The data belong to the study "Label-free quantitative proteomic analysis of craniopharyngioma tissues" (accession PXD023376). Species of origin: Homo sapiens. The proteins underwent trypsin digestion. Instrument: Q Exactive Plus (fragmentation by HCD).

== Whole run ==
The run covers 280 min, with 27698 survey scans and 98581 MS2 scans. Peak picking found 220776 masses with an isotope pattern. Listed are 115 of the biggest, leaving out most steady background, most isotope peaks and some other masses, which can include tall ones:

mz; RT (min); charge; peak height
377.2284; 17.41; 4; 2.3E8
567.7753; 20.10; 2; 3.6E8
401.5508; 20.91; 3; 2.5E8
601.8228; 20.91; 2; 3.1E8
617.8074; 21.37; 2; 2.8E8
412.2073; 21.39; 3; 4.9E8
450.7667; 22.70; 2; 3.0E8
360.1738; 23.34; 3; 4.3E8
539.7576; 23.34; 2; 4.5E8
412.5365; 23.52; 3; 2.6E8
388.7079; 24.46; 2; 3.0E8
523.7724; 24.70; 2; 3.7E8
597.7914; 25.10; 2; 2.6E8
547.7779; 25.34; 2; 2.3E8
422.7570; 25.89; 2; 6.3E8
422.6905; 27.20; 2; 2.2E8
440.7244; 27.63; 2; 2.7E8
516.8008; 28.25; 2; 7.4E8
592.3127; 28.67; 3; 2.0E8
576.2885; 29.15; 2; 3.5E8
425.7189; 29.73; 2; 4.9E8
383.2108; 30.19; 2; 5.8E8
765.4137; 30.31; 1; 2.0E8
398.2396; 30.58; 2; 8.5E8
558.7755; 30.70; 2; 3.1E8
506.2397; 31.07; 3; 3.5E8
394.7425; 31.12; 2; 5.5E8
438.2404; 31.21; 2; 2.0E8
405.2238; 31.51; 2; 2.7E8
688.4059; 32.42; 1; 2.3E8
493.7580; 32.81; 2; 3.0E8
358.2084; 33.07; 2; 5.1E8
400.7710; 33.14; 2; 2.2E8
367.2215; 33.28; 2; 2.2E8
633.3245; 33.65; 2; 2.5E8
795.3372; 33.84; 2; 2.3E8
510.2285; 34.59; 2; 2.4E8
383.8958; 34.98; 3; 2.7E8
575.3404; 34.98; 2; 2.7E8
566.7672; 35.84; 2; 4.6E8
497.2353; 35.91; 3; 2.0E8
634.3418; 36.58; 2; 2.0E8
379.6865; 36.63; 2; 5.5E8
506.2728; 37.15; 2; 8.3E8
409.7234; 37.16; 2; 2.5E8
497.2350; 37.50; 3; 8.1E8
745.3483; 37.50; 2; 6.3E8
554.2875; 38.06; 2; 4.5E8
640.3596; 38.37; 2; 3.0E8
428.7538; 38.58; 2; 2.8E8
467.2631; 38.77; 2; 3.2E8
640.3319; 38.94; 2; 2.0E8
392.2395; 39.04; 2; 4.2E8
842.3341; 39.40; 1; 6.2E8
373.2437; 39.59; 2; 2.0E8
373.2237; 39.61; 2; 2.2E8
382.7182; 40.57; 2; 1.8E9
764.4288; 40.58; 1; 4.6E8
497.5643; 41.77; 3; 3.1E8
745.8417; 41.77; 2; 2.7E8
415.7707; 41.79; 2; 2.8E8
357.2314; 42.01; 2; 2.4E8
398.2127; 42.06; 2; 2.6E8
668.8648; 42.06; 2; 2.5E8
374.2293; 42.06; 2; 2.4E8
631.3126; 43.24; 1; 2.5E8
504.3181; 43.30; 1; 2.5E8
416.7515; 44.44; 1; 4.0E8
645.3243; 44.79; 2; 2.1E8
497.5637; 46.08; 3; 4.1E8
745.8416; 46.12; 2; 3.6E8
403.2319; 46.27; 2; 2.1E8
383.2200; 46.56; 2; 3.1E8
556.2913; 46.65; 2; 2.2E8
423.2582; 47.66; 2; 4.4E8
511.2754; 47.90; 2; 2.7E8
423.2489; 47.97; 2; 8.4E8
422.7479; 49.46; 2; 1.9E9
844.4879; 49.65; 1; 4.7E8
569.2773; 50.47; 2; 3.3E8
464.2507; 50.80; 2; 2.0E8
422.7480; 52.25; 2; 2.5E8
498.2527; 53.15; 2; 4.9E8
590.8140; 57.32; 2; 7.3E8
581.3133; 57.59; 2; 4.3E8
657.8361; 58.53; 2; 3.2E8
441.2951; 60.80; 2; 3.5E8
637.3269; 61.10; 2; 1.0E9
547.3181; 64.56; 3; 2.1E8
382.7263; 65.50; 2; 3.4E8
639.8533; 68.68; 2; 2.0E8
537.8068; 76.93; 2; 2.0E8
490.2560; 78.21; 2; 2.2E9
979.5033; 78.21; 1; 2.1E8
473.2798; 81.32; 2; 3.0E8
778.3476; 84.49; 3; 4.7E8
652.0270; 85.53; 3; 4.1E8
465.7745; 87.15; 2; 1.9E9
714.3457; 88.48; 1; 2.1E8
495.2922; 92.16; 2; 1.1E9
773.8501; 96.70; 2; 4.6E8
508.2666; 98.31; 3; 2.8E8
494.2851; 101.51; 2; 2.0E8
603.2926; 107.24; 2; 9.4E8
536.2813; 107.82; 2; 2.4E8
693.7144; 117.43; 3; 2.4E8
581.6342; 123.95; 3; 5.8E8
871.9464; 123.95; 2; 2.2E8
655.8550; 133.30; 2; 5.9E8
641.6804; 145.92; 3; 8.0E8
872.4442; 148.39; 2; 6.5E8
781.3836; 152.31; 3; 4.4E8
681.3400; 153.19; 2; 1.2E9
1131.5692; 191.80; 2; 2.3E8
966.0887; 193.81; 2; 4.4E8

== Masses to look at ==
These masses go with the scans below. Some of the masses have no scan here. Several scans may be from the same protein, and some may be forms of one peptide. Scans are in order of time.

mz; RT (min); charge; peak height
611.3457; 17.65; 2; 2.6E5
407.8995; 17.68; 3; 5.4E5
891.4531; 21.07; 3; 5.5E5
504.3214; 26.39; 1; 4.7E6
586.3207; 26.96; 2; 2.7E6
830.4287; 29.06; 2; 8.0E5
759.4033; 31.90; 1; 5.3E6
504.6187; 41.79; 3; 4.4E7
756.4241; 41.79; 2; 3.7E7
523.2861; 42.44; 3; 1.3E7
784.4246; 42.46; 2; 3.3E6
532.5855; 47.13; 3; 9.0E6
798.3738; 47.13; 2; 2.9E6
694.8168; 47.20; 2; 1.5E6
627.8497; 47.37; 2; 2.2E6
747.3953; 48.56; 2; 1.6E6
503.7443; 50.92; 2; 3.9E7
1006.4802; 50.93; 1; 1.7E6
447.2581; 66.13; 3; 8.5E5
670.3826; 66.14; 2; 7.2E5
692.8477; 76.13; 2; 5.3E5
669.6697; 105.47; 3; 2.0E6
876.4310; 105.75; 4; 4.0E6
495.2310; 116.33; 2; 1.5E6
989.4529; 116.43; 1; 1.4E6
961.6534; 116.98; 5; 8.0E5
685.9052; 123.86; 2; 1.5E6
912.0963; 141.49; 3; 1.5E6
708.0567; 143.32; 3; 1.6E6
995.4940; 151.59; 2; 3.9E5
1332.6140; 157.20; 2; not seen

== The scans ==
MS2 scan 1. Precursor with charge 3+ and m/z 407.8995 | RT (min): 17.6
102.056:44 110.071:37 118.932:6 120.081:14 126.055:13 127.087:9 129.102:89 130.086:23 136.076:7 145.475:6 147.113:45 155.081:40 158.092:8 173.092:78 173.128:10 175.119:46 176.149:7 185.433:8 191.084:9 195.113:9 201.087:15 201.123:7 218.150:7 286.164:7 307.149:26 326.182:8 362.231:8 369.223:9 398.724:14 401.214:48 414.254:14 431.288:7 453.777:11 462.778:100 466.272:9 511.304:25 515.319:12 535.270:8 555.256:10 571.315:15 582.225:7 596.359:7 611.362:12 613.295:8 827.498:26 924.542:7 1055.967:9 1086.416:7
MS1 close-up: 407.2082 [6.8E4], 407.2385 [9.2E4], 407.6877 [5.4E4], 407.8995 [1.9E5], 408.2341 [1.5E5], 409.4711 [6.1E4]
Peak assignments: 147.113 -> y1 +K | 218.150 -> y2 +A | 515.319 -> y5 +PTV | 827.498 -> y8 +PSK | 414.254 -> y8++ | 924.542 -> y9 +P | 462.778 -> y9++ | 511.304 -> y10++ +P | 201.087 -> b2 +AE | 129.102 -> y1-H2O | 130.086 -> y1-NH3 | 201.123 -> y2-NH3 | 453.777 -> y9-H2O++ | 173.092 -> a2 | 102.056 -> imm(E)
Assignment: AEPPPSKPTVAK
Probability correct: 99%
Next best: n/a
Protein: bMERB domain-containing protein 1 (BMERB1, Q96MC5)

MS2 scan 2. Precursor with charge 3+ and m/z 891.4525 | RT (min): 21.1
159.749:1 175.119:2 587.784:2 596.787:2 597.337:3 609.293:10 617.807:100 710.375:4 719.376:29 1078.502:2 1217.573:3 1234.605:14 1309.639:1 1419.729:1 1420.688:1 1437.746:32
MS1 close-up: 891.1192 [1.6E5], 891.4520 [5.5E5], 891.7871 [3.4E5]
Peak assignments: 175.119 -> y1 +R | 1234.605 -> y12 | 617.807 -> y12++ | 1437.746 -> b13 | 719.376 -> b13++ | 609.293 -> y12-NH3++ | 1419.729 -> b13-H2O | 710.375 -> b13-H2O++
Assignment: KRDFTNEAPPAPLPDASASPLSPHR with an M+1 precursor
Probability correct: 60%
Next best: n/a
Protein: Myosin phosphatase Rho-interacting protein (MPRIP, Q6WCQ1), if the peptide is right

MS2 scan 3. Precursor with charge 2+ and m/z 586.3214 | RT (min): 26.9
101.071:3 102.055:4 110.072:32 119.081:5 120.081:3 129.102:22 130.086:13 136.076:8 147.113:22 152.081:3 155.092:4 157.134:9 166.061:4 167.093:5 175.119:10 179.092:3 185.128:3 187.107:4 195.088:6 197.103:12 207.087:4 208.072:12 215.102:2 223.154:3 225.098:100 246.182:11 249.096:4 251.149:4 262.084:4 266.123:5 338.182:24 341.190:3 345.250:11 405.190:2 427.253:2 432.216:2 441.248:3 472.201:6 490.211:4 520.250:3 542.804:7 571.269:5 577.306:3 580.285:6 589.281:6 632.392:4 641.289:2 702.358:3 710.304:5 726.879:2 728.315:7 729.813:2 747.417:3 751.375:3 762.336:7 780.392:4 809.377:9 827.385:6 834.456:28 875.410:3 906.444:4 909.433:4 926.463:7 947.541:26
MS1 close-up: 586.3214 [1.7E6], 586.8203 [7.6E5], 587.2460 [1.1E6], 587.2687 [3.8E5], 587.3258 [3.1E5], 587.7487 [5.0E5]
Peak assignments: 147.113 -> y1 +K | 246.182 -> y2 +V | 345.250 -> y3 +V | 632.392 -> y6 +TSV | 747.417 -> y7 +D | 834.456 -> y8 +S | 947.541 -> y9 +I | 542.804 -> y10++ +H | 225.098 -> b2 +SH | 338.182 -> b3 +I | 641.289 -> b6 +SDT | 728.315 -> b7 +S | 827.385 -> b8 +V | 926.463 -> b9 +V | 129.102 -> y1-H2O | 130.086 -> y1-NH3 | 207.087 -> b2-H2O | 710.304 -> b7-H2O | 809.377 -> b8-H2O | 405.190 -> b8-H2O++ | 197.103 -> a2 | 187.107 -> int. SV | 223.154 -> int. HI-CO | 251.149 -> int. HI | 110.072 -> imm(H)
Assignment: SHISDTSVVVK
Probability correct: 99%
Next best: n/a
Protein: Keratin, type II cuticular Hb6 (KRT86, O43790) (or a close relative)

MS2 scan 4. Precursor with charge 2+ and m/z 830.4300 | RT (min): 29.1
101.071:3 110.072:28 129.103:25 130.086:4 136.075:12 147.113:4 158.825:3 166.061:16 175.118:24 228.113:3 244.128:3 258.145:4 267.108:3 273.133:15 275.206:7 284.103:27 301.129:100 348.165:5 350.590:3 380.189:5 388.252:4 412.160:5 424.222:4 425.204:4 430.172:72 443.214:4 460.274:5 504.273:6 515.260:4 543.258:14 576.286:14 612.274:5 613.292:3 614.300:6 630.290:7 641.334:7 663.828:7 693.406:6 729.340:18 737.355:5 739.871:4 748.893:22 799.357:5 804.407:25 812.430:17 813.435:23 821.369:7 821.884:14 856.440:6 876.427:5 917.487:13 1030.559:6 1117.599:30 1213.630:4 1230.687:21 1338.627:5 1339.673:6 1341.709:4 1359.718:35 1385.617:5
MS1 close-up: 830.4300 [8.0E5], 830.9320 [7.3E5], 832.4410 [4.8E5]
Peak assignments: 147.113 -> y1 +K | 275.206 -> y2 +K | 504.273 -> y4 +ND | 641.334 -> y5 +H | 804.407 -> y6 +Y | 917.487 -> y7 +I | 1030.559 -> y8 +I | 1117.599 -> y9 +S | 1230.687 -> y10 +I | 1359.718 -> y11 +E | 748.893 -> y12++ +H | 301.129 -> b2 +YH | 430.172 -> b3 +E | 543.258 -> b4 +I | 630.290 -> b5 +S | 856.440 -> b7 +II | 129.103 -> y1-H2O | 130.086 -> y1-NH3 | 1341.709 -> y11-H2O | 412.160 -> b3-H2O | 612.274 -> b5-H2O | 273.133 -> a2 | 515.260 -> a4 | 244.128 -> int. DK | 267.108 -> int. HE | 380.189 -> int. HEI | 110.072 -> imm(H) | 136.075 -> imm(Y)
Assignment: YHEISIIYHNDKK
Probability correct: 99%
Next best: n/a
Protein: Laminin subunit alpha-4 (LAMA4, Q16363)

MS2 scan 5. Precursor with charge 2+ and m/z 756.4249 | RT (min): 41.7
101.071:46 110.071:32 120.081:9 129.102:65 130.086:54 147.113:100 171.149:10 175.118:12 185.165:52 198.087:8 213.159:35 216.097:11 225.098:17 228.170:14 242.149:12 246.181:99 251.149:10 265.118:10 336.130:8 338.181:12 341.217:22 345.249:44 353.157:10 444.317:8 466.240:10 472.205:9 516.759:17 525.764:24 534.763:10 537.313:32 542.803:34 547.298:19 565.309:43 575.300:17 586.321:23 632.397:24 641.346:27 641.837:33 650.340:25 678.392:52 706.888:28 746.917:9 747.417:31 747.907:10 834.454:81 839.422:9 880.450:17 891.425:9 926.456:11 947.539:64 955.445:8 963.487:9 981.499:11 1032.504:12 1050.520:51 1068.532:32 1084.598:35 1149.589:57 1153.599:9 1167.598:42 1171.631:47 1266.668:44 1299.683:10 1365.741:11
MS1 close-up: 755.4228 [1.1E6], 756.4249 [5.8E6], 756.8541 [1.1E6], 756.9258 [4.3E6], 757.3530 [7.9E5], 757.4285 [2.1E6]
Against scan 3, the neutral mass is about 340.21 Da heavier. Shared peaks include that scan's y1, y2, y3, y6, y7, y8, y9 and y10++. Moved by the same mass: that scan's b2 to 565.309 (b5 here), b3 to 678.392 (b6 here), b6 to 981.499 (b9 here), b7 to 1068.532 (b10 here), b8 to 1167.598 (b11 here).
Peak assignments: 147.113 -> y1 +K | 246.181 -> y2 +V | 345.249 -> y3 +V | 444.317 -> y4 +V | 632.397 -> y6 +TS | 747.417 -> y7 +D | 834.454 -> y8 +S | 947.539 -> y9 +I | 1084.598 -> y10 +H | 542.803 -> y10++ | 1171.631 -> y11 +S | 586.321 -> y11++ | 1299.683 -> y12 +Q | 706.888 -> y13++ +L | 213.159 -> b2 +VL | 341.217 -> b3 +Q | 565.309 -> b5 +SH | 678.392 -> b6 +I | 880.450 -> b8 +SD | 981.499 -> b9 +T | 1068.532 -> b10 +S | 1167.598 -> b11 +V | 1266.668 -> b12 +V | 1365.741 -> b13 +V | 129.102 -> y1-H2O | 130.086 -> y1-NH3 | 228.170 -> y2-H2O | 641.346 -> y12-H2O++ | 641.837 -> y12-NH3++ | 547.298 -> b5-H2O | 963.487 -> b9-H2O | 1050.520 -> b10-H2O | 525.764 -> b10-H2O++ | 1149.589 -> b11-H2O | 575.300 -> b11-H2O++ | 185.165 -> a2 | 537.313 -> a5 | 747.907 -> parent-NH3++ | 198.087 -> int. QS-H2O | 216.097 -> int. QS | 225.098 -> int. SH | 242.149 -> int. LQ | 251.149 -> int. HI | 338.181 -> int. SHI | 353.157 -> int. QSH | 466.240 -> int. LQSH | 101.071 -> imm(Q) | 110.071 -> imm(H)
Assignment: VLQSHISDTSVVVK
Probability correct: 99%
Next best: n/a
Protein: Keratin, type II cuticular Hb6 (KRT86, O43790) (or a close relative)

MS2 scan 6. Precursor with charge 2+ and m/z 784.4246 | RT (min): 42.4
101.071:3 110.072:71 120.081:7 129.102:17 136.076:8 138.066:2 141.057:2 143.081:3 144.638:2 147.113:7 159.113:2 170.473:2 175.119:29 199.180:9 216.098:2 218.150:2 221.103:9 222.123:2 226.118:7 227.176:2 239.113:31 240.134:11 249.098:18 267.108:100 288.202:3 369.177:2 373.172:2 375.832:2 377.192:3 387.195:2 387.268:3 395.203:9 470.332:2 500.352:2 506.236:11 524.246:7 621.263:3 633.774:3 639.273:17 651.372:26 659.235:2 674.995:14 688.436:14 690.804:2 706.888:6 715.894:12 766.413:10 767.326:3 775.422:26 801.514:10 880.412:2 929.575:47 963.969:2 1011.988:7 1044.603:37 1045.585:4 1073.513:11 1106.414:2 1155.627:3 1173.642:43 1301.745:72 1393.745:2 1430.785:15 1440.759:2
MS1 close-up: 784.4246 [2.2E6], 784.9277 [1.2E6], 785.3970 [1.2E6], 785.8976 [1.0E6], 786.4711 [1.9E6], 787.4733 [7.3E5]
Peak assignments: 175.119 -> y1 +R | 288.202 -> y2 +L | 387.268 -> y3 +V | 500.352 -> y4 +I | 688.436 -> y6 +ST | 801.514 -> y7 +I | 929.575 -> y9 +GA | 1044.603 -> y10 +D | 1173.642 -> y11 +E | 1301.745 -> y12 +K | 651.372 -> y12++ | 1430.785 -> y13 +E | 715.894 -> y13++ | 267.108 -> b2 +HE | 395.203 -> b3 +K | 524.246 -> b4 +E | 639.273 -> b5 +D | 767.326 -> b7 +GA | 880.412 -> b8 +I | 1393.745 -> b13 | 1155.627 -> y11-H2O | 706.888 -> y13-H2O++ | 249.098 -> b2-H2O | 377.192 -> b3-H2O | 506.236 -> b4-H2O | 621.263 -> b5-H2O | 239.113 -> a2 | 775.422 -> parent-H2O++ | 373.172 -> int. KED | 110.072 -> imm(H)
Assignment: HEKEDGAISTIVLR
Probability correct: 99%
Next best: n/a
Protein: T-complex protein 1 subunit theta (CCT8, P50990)

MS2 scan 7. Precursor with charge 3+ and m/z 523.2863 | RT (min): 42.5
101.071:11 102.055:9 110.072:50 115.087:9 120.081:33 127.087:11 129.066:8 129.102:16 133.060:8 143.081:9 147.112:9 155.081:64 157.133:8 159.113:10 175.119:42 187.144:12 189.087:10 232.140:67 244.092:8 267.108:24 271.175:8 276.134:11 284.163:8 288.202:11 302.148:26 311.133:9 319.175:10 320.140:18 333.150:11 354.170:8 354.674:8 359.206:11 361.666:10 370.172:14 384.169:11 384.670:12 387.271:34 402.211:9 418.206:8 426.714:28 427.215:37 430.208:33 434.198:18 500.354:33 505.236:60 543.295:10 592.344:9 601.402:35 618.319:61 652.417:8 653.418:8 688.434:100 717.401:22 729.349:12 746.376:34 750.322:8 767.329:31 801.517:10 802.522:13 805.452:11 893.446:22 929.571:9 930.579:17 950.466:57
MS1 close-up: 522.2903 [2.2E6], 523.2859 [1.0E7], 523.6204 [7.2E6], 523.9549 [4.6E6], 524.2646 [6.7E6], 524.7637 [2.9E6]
The same neutral mass as scan 6, at another charge and at about the same time. Shared peaks include that scan's b7, y1, y2, y3, y4, y6, y7 and y9.
Peak assignments: 175.119 -> y1 +R | 288.202 -> y2 +L | 387.271 -> y3 +V | 500.354 -> y4 +I | 601.402 -> y5 +T | 688.434 -> y6 +S | 801.517 -> y7 +I | 929.571 -> y9 +GA | 267.108 -> b2 +HE | 320.140 -> b5++ +KED | 767.329 -> b7 +GA | 384.169 -> b7++ | 271.175 -> y2-NH3 | 311.133 -> b5-H2O++ | 244.092 -> int. DGA | 102.055 -> imm(E) | 110.072 -> imm(H)
Assignment: HEKEDGAISTIVLR
Probability correct: 99%
Next best: n/a
Protein: T-complex protein 1 subunit theta (CCT8, P50990)

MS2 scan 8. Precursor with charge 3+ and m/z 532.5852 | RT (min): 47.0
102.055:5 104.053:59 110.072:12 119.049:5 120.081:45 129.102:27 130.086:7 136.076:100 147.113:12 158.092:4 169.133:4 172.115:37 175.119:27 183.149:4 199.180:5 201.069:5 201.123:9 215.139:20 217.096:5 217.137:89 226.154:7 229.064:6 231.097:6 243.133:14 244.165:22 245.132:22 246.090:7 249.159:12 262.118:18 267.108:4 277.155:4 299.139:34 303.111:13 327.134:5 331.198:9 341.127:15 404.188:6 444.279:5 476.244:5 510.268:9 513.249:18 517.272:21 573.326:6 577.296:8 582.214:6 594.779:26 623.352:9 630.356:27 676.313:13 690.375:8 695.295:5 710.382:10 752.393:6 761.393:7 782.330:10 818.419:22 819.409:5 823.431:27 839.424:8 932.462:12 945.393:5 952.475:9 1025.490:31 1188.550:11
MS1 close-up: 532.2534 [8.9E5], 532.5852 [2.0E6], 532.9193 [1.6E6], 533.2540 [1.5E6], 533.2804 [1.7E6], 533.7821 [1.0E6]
Peak assignments: 147.113 -> y1 +K | 244.165 -> y2 +P | 331.198 -> y3 +S | 444.279 -> y4 +L | 573.326 -> y5 +E | 710.382 -> y6 +H | 839.424 -> y7 +E | 1025.490 -> y9 +GE | 513.249 -> y9++ | 1188.550 -> y10 +Y | 594.779 -> y10++ | 676.313 -> y11++ +Y | 245.132 -> b2 +ML | 129.102 -> y1-H2O | 130.086 -> y1-NH3 | 226.154 -> y2-H2O | 217.137 -> a2 | 201.123 -> int. LS | 215.139 -> int. EL-CO | 243.133 -> int. EL | 249.159 -> int. LY-CO | 267.108 -> int. EH | 277.155 -> int. LY | 299.139 -> int. YY-CO | 327.134 -> int. YY | 102.055 -> imm(E) | 104.053 -> imm(M) | 110.072 -> imm(H) | 136.076 -> imm(Y)
Assignment: MLYYGEEHELSPK
Probability correct: 99%
Next best: n/a
Protein: Laminin subunit alpha-4 (LAMA4, Q16363)
Further peaks fit a co-eluting peptide: MNGMLLNDR [z=2] - 175.119 -> y1 | 246.090 -> b2 | 303.111 -> b3 | 404.188 -> y3 | 517.272 -> y4 | 630.356 -> y5 | 761.393 -> y6 | 818.419 -> y7 | 932.462 -> y8

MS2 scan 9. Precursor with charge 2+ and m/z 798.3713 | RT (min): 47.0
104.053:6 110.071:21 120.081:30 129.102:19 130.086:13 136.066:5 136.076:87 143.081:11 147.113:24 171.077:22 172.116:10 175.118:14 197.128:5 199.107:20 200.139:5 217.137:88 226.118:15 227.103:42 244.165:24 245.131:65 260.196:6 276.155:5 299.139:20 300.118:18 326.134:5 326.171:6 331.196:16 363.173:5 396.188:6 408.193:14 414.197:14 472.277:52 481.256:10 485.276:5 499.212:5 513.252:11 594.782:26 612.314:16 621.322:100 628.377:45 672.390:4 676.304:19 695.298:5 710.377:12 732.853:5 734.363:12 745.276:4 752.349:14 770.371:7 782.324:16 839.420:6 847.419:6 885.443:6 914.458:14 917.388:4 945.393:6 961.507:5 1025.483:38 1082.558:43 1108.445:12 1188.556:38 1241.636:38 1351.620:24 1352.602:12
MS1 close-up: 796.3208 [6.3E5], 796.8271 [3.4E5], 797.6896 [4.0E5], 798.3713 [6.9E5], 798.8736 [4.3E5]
The same neutral mass as scan 8, at another charge and at about the same time. Recurring here: that scan's y3, y6, y7, y9, y9++, y10, y10++ and y11++.
Peak assignments: 147.113 -> y1 +K | 244.165 -> y2 +P | 331.196 -> y3 +S | 710.377 -> y6 +HEL | 839.420 -> y7 +E | 1025.483 -> y9 +GE | 513.252 -> y9++ | 1188.556 -> y10 +Y | 594.782 -> y10++ | 1351.620 -> y11 +Y | 676.304 -> y11++ | 732.853 -> y12++ +L | 245.131 -> b2 +ML | 408.193 -> b3 +Y | 1352.602 -> b11 | 129.102 -> y1-H2O | 130.086 -> y1-NH3 | 217.137 -> a2 | 104.053 -> imm(M) | 110.071 -> imm(H) | 136.076 -> imm(Y)
Assignment: MLYYGEEHELSPK
Probability correct: 99%
Next best: n/a
Protein: Laminin subunit alpha-4 (LAMA4, Q16363)
Further peaks fit a co-eluting peptide: GAPEPGTQDASIPVEK [z=2] - 226.118 -> b3 | 276.155 -> y2 | 472.277 -> y4 | 672.390 -> y6 | 1241.636 -> y12

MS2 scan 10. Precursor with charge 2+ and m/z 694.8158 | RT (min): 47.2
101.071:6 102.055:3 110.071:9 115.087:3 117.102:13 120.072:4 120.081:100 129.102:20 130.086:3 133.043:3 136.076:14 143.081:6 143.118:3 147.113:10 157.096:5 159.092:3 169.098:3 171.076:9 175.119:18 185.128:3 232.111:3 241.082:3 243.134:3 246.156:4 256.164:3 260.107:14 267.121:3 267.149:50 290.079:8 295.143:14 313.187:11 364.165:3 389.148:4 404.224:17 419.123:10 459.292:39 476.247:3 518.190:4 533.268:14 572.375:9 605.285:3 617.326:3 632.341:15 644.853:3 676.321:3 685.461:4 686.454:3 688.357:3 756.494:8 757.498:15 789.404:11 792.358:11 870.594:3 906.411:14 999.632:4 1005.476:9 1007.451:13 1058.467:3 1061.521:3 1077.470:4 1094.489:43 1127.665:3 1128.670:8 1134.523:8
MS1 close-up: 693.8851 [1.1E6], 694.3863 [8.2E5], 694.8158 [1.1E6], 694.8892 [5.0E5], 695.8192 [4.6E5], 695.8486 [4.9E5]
Peak assignments: 175.119 -> y1 +R | 246.156 -> y2 +A | 404.224 -> y4 +GT | 533.268 -> y5 +E | 632.341 -> y6 +V | 792.358 -> y7 +C(cam) | 906.411 -> y8 +N | 1007.451 -> y9 +T | 1094.489 -> y10 +S | 295.143 -> b2 +FF | 1077.470 -> y10-NH3 | 364.165 -> b3-H2O | 267.149 -> a2 | 232.111 -> int. C(cam)V-CO | 260.107 -> int. C(cam)V | 389.148 -> int. C(cam)VE | 102.055 -> imm(E) | 120.081 -> imm(F) | 133.043 -> imm(C(cam))
Assignment: FFSTNC(cam)VEGTAR
Probability correct: 99%
Next best: n/a
Protein: Sodium/potassium-transporting ATPase subunit alpha-1 (ATP1A1, P05023) (or a close relative)

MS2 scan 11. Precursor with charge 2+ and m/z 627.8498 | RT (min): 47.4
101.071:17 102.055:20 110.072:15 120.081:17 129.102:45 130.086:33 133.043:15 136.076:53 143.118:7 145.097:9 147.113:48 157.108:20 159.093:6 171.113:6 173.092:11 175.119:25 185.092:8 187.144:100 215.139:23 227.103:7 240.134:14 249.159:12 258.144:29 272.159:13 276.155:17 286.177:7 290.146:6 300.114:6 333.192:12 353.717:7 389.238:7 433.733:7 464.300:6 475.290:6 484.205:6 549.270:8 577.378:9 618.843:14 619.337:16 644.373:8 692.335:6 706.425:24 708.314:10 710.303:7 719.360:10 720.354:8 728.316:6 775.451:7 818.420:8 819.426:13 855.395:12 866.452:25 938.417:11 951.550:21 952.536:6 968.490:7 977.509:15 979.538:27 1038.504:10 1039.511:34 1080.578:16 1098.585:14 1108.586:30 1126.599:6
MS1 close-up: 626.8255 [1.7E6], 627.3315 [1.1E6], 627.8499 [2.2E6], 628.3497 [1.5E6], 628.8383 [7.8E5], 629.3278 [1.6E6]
Peak assignments: 147.113 -> y1 +K | 276.155 -> y2 +E | 389.238 -> y3 +L | 549.270 -> y4 +C(cam) | 1098.585 -> y9 | 464.300 -> b4 | 577.378 -> b5 +L | 706.425 -> b6 +E | 353.717 -> b6++ | 866.452 -> b7 +C(cam) | 433.733 -> b7++ | 979.538 -> b8 +L | 1108.586 -> b9 +E | 129.102 -> y1-H2O | 130.086 -> y1-NH3 | 258.144 -> y2-H2O | 1080.578 -> y9-H2O | 951.550 -> a8 | 618.843 -> parent-H2O++ | 619.337 -> parent-NH3++ | 102.055 -> imm(E) | 133.043 -> imm(C(cam))
Assignment: RPPILEC(cam)LEK
Probability correct: 99%
Next best: n/a
Protein: Remodeling and spacing factor 1 (RSF1, Q96T23)
Further peaks fit a co-eluting peptide: TLGYVDEAGTVK [z=2] - 215.139 -> b2 | 272.159 -> b3 | 475.290 -> y5 | 719.360 -> y7 | 818.420 -> y8 | 1038.504 -> y10

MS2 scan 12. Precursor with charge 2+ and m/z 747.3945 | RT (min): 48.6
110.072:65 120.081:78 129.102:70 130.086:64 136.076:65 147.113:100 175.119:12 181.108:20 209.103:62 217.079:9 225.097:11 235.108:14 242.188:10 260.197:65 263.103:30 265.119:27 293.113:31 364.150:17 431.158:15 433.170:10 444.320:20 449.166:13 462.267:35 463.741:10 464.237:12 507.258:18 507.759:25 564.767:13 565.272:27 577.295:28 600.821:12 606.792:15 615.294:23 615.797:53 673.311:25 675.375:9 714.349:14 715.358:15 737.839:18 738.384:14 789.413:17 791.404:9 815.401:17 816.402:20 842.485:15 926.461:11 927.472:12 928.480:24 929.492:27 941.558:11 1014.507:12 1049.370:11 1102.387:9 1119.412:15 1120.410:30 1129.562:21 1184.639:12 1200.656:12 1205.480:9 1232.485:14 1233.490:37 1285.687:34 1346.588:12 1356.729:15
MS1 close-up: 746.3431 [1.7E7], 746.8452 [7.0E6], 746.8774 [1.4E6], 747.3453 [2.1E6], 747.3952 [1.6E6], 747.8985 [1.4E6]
Peak assignments: 175.119 -> y1 +R | 842.485 -> y8 | 941.558 -> y9 +V | 1184.639 -> y11 +NE | 1285.687 -> y12 +T | 1356.729 -> y13 +A | 209.103 -> b2 +HA | 181.108 -> a2 | 738.384 -> parent-H2O++ | 110.072 -> imm(H)
Assignment: HATNEVAQLIQGGR
Probability correct: 85%
Next best: n/a
Protein: Mitochondrial pyruvate carrier 1 (MPC1, Q9Y5U8)

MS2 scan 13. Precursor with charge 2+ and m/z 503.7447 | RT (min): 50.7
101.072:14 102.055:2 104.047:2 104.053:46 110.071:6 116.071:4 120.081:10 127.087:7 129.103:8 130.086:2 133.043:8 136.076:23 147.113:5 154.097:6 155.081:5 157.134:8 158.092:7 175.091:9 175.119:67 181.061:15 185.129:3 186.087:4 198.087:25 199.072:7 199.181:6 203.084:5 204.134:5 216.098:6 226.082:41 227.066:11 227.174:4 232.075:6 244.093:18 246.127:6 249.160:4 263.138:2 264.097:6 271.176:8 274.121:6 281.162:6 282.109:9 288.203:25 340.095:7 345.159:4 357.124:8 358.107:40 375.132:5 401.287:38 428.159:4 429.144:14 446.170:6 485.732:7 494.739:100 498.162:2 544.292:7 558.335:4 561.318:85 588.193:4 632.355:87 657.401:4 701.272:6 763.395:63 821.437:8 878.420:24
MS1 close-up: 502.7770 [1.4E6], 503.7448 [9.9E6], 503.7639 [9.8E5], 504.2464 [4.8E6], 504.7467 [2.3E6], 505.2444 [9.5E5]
Peak assignments: 175.119 -> y1 +R | 288.203 -> y2 +I | 401.287 -> y3 +L | 561.318 -> y4 +C(cam) | 281.162 -> y4++ | 632.355 -> y5 +A | 763.395 -> y6 +M | 878.420 -> y7 +D | 244.093 -> b2 +QD | 375.132 -> b3 +M | 446.170 -> b4 +A | 158.092 -> y1-NH3 | 271.176 -> y2-NH3 | 544.292 -> y4-NH3 | 226.082 -> b2-H2O | 227.066 -> b2-NH3 | 357.124 -> b3-H2O | 358.107 -> b3-NH3 | 428.159 -> b4-H2O | 429.144 -> b4-NH3 | 588.193 -> b5-H2O | 701.272 -> b6-H2O | 101.072 -> a1 | 216.098 -> a2 | 494.739 -> parent-H2O++ | 175.091 -> int. MA-CO | 199.181 -> int. LI-CO | 203.084 -> int. MA | 227.174 -> int. LI | 232.075 -> int. AC(cam) | 246.127 -> int. C(cam)L-CO | 274.121 -> int. C(cam)L | 345.159 -> int. AC(cam)L | 104.053 -> imm(M) | 133.043 -> imm(C(cam))
Assignment: QDMAC(cam)LIR
Probability correct: 99%
Next best: n/a
Protein: Keratin, type II cuticular Hb6 (KRT86, O43790) (or a close relative)

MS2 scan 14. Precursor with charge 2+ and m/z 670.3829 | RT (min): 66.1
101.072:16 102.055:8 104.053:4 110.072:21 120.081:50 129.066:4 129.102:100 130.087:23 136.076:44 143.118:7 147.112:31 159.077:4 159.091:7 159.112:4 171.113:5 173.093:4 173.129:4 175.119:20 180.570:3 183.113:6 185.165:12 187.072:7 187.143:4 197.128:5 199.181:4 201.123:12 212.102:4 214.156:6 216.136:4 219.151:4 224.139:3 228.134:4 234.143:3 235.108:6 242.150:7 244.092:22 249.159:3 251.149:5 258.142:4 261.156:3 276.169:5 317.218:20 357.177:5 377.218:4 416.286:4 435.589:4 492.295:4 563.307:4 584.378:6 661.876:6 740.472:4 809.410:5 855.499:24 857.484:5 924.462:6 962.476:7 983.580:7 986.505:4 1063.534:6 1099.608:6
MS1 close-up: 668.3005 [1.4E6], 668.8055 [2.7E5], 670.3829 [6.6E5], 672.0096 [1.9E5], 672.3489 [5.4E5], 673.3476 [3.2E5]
Peak assignments: 147.112 -> y1 +K | 317.218 -> y3 +GL | 416.286 -> y4 +V | 584.378 -> y6 +PA | 740.472 -> y8 +GV | 855.499 -> y9 +N(deam) | 983.580 -> y10 +K | 492.295 -> y10++ | 187.072 -> b2 +DA | 244.092 -> b3 +G | 357.177 -> b4 +L | 924.462 -> b10 | 129.102 -> y1-H2O | 130.087 -> y1-NH3 | 1063.534 -> b12-NH3 | 159.077 -> a2 | 661.876 -> parent-NH3++ | 228.134 -> int. AVG | 242.150 -> int. AGL
Assignment: DAGLKN(deam)GVPAVGLK
Probability correct: 98%
Next best: n/a
Protein: Coatomer subunit alpha (COPA, P53621)

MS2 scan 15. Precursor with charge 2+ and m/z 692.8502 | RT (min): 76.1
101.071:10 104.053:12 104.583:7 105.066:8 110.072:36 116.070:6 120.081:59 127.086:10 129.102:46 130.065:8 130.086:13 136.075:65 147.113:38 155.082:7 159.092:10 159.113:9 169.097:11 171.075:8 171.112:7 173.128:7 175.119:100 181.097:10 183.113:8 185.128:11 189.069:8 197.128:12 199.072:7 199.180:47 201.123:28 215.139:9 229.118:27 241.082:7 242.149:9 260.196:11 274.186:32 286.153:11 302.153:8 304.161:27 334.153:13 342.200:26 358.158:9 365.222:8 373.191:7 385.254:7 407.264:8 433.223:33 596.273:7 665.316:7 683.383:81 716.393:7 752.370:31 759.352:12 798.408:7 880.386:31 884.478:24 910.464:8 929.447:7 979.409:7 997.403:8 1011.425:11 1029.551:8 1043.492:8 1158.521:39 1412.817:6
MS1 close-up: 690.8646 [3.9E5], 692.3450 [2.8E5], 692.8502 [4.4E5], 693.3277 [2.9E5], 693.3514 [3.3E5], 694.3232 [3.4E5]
Peak assignments: none made
Assignment: unassigned

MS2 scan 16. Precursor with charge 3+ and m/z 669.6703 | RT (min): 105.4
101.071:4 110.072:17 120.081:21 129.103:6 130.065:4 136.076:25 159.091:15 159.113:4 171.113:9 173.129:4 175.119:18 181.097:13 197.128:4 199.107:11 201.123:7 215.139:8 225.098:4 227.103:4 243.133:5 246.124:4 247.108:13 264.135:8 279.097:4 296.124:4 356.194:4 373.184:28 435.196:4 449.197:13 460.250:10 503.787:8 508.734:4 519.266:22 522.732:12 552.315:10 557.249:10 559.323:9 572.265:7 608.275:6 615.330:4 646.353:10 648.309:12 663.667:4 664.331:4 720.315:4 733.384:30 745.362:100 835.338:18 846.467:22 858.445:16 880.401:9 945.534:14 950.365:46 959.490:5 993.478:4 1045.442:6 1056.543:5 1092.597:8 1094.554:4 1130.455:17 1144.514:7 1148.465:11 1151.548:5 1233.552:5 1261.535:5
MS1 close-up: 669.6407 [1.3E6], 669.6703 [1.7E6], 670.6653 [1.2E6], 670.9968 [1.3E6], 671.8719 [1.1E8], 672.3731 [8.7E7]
Peak assignments: 175.119 -> y1 +R | 460.250 -> y4 +SPT | 559.323 -> y5 +V | 646.353 -> y6 +S | 733.384 -> y7 +S | 846.467 -> y8 +I | 945.534 -> y9 +V | 1092.597 -> y10 +F | 615.330 -> y11++ +H | 858.445 -> y16++ | 356.194 -> y3-NH3 | 449.197 -> b8-H2O++ | 1045.442 -> b9-NH3 | 522.732 -> b9-H2O++ | 1144.514 -> b10-NH3 | 572.265 -> b10-H2O++ | 101.071 -> a1 | 264.135 -> a2 | 663.667 -> parent-H2O+++ | 110.072 -> imm(H) | 120.081 -> imm(F) | 136.076 -> imm(Y)
Assignment: QYNDGLSHFVISSVSPTR
Probability correct: 99%
Next best: n/a
Protein: Laminin subunit alpha-4 (LAMA4, Q16363)

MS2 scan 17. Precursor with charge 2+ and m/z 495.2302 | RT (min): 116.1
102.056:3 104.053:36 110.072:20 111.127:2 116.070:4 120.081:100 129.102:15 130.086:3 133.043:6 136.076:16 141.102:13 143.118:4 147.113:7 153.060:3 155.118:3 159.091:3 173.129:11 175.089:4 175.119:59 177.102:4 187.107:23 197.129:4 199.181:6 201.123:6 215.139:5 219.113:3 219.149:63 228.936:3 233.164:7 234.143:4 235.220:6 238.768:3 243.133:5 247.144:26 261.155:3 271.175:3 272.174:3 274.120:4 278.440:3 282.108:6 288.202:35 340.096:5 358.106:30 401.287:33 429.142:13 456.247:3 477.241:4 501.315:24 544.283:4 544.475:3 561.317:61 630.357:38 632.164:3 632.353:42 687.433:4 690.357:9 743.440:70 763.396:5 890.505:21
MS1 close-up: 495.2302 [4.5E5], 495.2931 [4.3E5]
Against scan 13, this peptide measures about 17.03 Da lighter. Recurring here: scan 13's y1, y2, y3, y4, y5 and y6. Shifted by that mass: scan 13's b3 to 358.106, b4 to 429.142.
Peak assignments: 175.119 -> y1 +R | 288.202 -> y2 +I | 401.287 -> y3 +L | 561.317 -> y4 +C(cam) | 632.353 -> y5 +A | 763.396 -> y6 +M | 358.106 -> b3 +(pyro)-QDM | 429.142 -> b4 +A | 271.175 -> y2-NH3 | 340.096 -> b3-H2O | 104.053 -> imm(M) | 133.043 -> imm(C(cam))
Assignment: (pyro)-QDMAC(cam)LIR
Probability correct: 99%
Next best: n/a
Protein: Keratin, type II cuticular Hb6 (KRT86, O43790) (or a close relative)
Further peaks fit a co-eluting peptide: VFLENVIR [z=2] - 247.144 -> b2 | 501.315 -> y4 | 630.357 -> y5 | 743.440 -> y6 | 890.505 -> y7

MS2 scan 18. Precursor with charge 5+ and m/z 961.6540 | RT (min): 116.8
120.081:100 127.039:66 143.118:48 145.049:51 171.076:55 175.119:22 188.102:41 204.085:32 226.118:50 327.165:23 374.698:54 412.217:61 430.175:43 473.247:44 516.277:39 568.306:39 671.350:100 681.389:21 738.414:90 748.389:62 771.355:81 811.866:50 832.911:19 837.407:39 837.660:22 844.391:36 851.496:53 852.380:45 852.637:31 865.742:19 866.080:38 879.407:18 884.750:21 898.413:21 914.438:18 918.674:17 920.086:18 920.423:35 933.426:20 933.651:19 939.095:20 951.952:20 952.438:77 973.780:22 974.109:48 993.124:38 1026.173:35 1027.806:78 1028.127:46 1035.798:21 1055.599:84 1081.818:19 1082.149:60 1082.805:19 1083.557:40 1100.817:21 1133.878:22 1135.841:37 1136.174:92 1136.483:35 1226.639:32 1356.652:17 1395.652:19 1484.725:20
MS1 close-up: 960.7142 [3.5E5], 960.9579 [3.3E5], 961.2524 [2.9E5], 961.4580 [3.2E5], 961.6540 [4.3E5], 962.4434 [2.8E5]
Peak assignments: none made
Assignment: not identified

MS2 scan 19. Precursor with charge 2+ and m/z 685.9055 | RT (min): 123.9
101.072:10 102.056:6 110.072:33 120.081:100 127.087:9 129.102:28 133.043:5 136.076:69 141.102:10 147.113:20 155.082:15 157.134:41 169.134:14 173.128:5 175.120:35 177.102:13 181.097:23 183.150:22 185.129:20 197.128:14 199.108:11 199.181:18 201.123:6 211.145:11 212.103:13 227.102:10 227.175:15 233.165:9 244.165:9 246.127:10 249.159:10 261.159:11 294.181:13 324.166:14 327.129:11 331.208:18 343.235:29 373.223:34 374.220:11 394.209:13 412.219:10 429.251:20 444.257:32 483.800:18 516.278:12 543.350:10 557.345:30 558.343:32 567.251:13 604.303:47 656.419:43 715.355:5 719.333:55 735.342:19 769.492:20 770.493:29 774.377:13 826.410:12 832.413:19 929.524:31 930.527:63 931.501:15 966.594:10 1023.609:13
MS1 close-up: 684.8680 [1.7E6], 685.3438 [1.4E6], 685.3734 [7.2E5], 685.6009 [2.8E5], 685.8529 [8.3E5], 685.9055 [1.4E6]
Peak assignments: 147.113 -> y1 +K | 343.235 -> y3 +PV | 543.350 -> y5 +SI | 966.594 -> y9 | 483.800 -> y9++ | 1023.609 -> y10 +G | 185.129 -> b2 +AI | 129.102 -> y1-H2O | 157.134 -> a2 | 136.076 -> imm(Y)
Assignment: AIYGPNVISIPVK
Probability correct: 99%
Next best: n/a
Protein: Polyamine-transporting ATPase 13A2 (ATP13A2, Q9NQ11)
Further peaks fit a co-eluting peptide: GDGPIC(cam)LVLAPTR [z=2] - 175.120 -> y1 | 327.129 -> b4 | 444.257 -> y4 | 769.492 -> y7 | 929.524 -> y8

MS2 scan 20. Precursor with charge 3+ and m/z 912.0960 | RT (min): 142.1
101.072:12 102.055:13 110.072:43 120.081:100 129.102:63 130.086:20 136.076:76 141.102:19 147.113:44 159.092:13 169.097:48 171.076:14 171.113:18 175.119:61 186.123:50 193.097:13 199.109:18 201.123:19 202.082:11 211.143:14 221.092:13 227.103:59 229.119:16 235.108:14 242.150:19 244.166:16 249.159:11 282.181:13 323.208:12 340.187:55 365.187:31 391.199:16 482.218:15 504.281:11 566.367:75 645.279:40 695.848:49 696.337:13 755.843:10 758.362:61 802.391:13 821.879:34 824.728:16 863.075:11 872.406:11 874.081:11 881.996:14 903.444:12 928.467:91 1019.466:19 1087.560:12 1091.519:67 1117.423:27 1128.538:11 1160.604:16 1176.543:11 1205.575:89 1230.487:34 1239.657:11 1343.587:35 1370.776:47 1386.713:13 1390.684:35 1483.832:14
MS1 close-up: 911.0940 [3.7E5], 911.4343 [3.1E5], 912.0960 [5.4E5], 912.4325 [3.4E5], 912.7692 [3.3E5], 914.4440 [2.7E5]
Peak assignments: none made
Assignment: unknown

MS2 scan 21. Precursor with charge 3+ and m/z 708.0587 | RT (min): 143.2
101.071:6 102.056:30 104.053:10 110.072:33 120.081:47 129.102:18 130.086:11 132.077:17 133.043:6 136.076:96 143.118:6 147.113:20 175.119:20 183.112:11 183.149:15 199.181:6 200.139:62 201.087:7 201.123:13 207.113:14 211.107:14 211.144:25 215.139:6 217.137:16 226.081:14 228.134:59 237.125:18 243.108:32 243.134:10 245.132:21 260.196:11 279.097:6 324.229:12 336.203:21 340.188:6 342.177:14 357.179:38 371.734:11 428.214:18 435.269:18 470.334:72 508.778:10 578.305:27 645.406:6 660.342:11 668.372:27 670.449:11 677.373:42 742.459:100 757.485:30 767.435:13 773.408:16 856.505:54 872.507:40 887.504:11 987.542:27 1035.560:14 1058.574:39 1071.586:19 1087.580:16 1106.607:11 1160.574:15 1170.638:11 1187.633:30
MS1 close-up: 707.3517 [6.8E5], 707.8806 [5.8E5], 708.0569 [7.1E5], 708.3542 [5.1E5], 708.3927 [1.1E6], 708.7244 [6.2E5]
Peak assignments: 147.113 -> y1 +K | 260.196 -> y2 +I | 470.334 -> y4 +PL | 670.449 -> y6 +SL | 757.485 -> y7 +S | 872.507 -> y8 +D | 1035.560 -> y9 +Y | 1106.607 -> y10 +A | 243.108 -> b2 +NQ | 342.177 -> b3 +V | 578.305 -> b5 +VH | 677.373 -> b6 +V | 887.504 -> b8 +PL | 508.778 -> b9++ +E | 1087.580 -> b10 +A | 129.102 -> y1-H2O | 130.086 -> y1-NH3 | 226.081 -> b2-NH3 | 660.342 -> b6-NH3 | 324.229 -> int. LPL | 336.203 -> int. VVH | 340.188 -> int. PLE | 101.071 -> imm(Q) | 102.056 -> imm(E) | 110.072 -> imm(H) | 136.076 -> imm(Y)
Assignment: NQVVHVPLEAYDSSLPLIK
Probability correct: 99%
Next best: n/a
Protein: Serine/threonine-protein kinase MRCK beta (CDC42BPB, Q9Y5S2)
Further peaks fit a co-eluting peptide: NLEAMNPPLFLR [z=2] - 175.119 -> y1 | 228.134 -> b2 | 357.179 -> b3 | 428.214 -> b4 | 435.269 -> y3 | 645.406 -> y5 | 742.459 -> y6 | 856.505 -> y7 | 987.542 -> y8 | 1058.574 -> y9

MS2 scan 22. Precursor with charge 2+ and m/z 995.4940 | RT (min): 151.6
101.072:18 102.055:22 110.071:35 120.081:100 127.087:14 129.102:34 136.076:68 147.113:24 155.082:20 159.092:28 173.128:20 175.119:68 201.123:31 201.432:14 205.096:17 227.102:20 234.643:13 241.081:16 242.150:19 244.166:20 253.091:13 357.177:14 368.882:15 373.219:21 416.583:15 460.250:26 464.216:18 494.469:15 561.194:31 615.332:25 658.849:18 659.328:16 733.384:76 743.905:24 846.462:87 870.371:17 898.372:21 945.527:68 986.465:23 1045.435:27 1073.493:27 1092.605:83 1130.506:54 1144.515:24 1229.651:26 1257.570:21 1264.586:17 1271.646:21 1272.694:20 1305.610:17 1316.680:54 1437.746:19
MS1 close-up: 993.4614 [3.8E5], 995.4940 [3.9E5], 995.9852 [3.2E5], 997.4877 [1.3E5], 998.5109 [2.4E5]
Relative to scan 16, this peptide measures about 17.02 Da lighter. Recurring here: that scan's y1, y4, y7, y8, y9, y10 and y11++.
Peak assignments: 175.119 -> y1 +R | 373.219 -> y3 +PT | 460.250 -> y4 +S | 733.384 -> y7 +SSV | 846.462 -> y8 +I | 945.527 -> y9 +V | 1092.605 -> y10 +F | 1229.651 -> y11 +H | 615.332 -> y11++ | 1316.680 -> y12 +S | 658.849 -> y12++ | 743.905 -> y14++ +GL | 561.194 -> b5 | 898.372 -> b8 +LSH | 1045.435 -> b9 +F | 1144.515 -> b10 +V | 1257.570 -> b11 +I | 870.371 -> a8 | 986.465 -> parent-H2O++ | 173.128 -> int. LS-CO | 201.123 -> int. LS | 101.072 -> imm(Q) | 110.071 -> imm(H) | 120.081 -> imm(F) | 136.076 -> imm(Y)
Assignment: (pyro)-QYNDGLSHFVISSVSPTR
Probability correct: 90%
Next best: n/a
Protein: Laminin subunit alpha-4 (LAMA4, Q16363)

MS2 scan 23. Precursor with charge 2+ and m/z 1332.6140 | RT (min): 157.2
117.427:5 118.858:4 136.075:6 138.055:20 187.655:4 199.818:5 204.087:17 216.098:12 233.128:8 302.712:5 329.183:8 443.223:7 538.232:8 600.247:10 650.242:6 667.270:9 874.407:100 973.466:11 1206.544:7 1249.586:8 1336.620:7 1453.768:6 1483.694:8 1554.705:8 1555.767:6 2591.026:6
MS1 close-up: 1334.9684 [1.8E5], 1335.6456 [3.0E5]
Peak assignments: 874.407 -> y7 | 973.466 -> y8 +V | 1249.586 -> y10 +FE | 1336.620 -> y11 +S | 1483.694 -> y12 +F | 1554.705 -> y13 +A | 216.098 -> b2 +NT | 329.183 -> b3 +L | 443.223 -> b4 +N | 538.232 -> int. NPYY | 600.247 -> int. PC(cam)DQV | 667.270 -> int. PYYNE | 136.075 -> imm(Y)
Assignment: NTLNPYYNEAFSFEVPC(cam)DQVQK with an M+1 precursor
Probability correct: 90%
Next best: n/a
Protein: Synaptotagmin-5 (SYT5, O00445)

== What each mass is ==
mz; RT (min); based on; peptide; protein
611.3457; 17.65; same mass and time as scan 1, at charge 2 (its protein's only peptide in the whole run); AEPPPSKPTVAK; BMERB1 (rests on one peptide)
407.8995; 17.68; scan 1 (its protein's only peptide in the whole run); AEPPPSKPTVAK; BMERB1 (rests on one peptide)
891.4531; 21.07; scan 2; KRDFTNEAPPAPLPDASASPLSPHR with an M+1 precursor (uncertain); MPRIP, if the peptide is right
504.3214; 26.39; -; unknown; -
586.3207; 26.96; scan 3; SHISDTSVVVK; KRT86 (or a close relative)
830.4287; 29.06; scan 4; YHEISIIYHNDKK; LAMA4
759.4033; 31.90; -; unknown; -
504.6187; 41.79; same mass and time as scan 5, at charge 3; VLQSHISDTSVVVK; KRT86 (or a close relative)
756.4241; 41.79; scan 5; VLQSHISDTSVVVK; KRT86 (or a close relative)
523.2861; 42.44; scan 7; HEKEDGAISTIVLR; CCT8
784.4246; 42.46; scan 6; HEKEDGAISTIVLR; CCT8
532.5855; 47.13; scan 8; MLYYGEEHELSPK; LAMA4
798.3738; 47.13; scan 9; MLYYGEEHELSPK; LAMA4
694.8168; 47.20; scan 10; FFSTNC(cam)VEGTAR; ATP1A1 (or a close relative)
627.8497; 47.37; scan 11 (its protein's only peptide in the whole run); RPPILEC(cam)LEK; RSF1 (rests on one peptide)
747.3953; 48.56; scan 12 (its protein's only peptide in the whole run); HATNEVAQLIQGGR; MPC1 (rests on one peptide)
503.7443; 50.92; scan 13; QDMAC(cam)LIR; KRT86 (or a close relative)
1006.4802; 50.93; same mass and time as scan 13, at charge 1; QDMAC(cam)LIR; KRT86 (or a close relative)
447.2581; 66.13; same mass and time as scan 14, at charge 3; DAGLKN(deam)GVPAVGLK; COPA
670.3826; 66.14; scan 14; DAGLKN(deam)GVPAVGLK; COPA
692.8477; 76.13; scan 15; unknown; -
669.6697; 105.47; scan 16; QYNDGLSHFVISSVSPTR; LAMA4
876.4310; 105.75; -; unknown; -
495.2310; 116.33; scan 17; (pyro)-QDMAC(cam)LIR; KRT86 (or a close relative)
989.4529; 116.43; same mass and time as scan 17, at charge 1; (pyro)-QDMAC(cam)LIR; KRT86 (or a close relative)
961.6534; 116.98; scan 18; unknown; -
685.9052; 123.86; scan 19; AIYGPNVISIPVK; ATP13A2
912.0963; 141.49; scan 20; unknown; -
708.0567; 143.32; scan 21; NQVVHVPLEAYDSSLPLIK; CDC42BPB
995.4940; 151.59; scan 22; (pyro)-QYNDGLSHFVISSVSPTR; LAMA4
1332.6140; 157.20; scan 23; NTLNPYYNEAFSFEVPC(cam)DQVQK with an M+1 precursor; SYT5

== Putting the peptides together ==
- Scans 3, 5, 13 and 17: 3 peptides of Keratin, type II cuticular Hb6 (KRT86, O43790). These scans cover residues 249-262 and 380-387 of its 486 residues. Each could also come from a close relative.
- Scans 4, 8, 9, 16 and 22: 3 peptides of Laminin subunit alpha-4 (LAMA4, Q16363). These scans cover residues 402-414, 1136-1148 and 1306-1323 of its 1823 residues.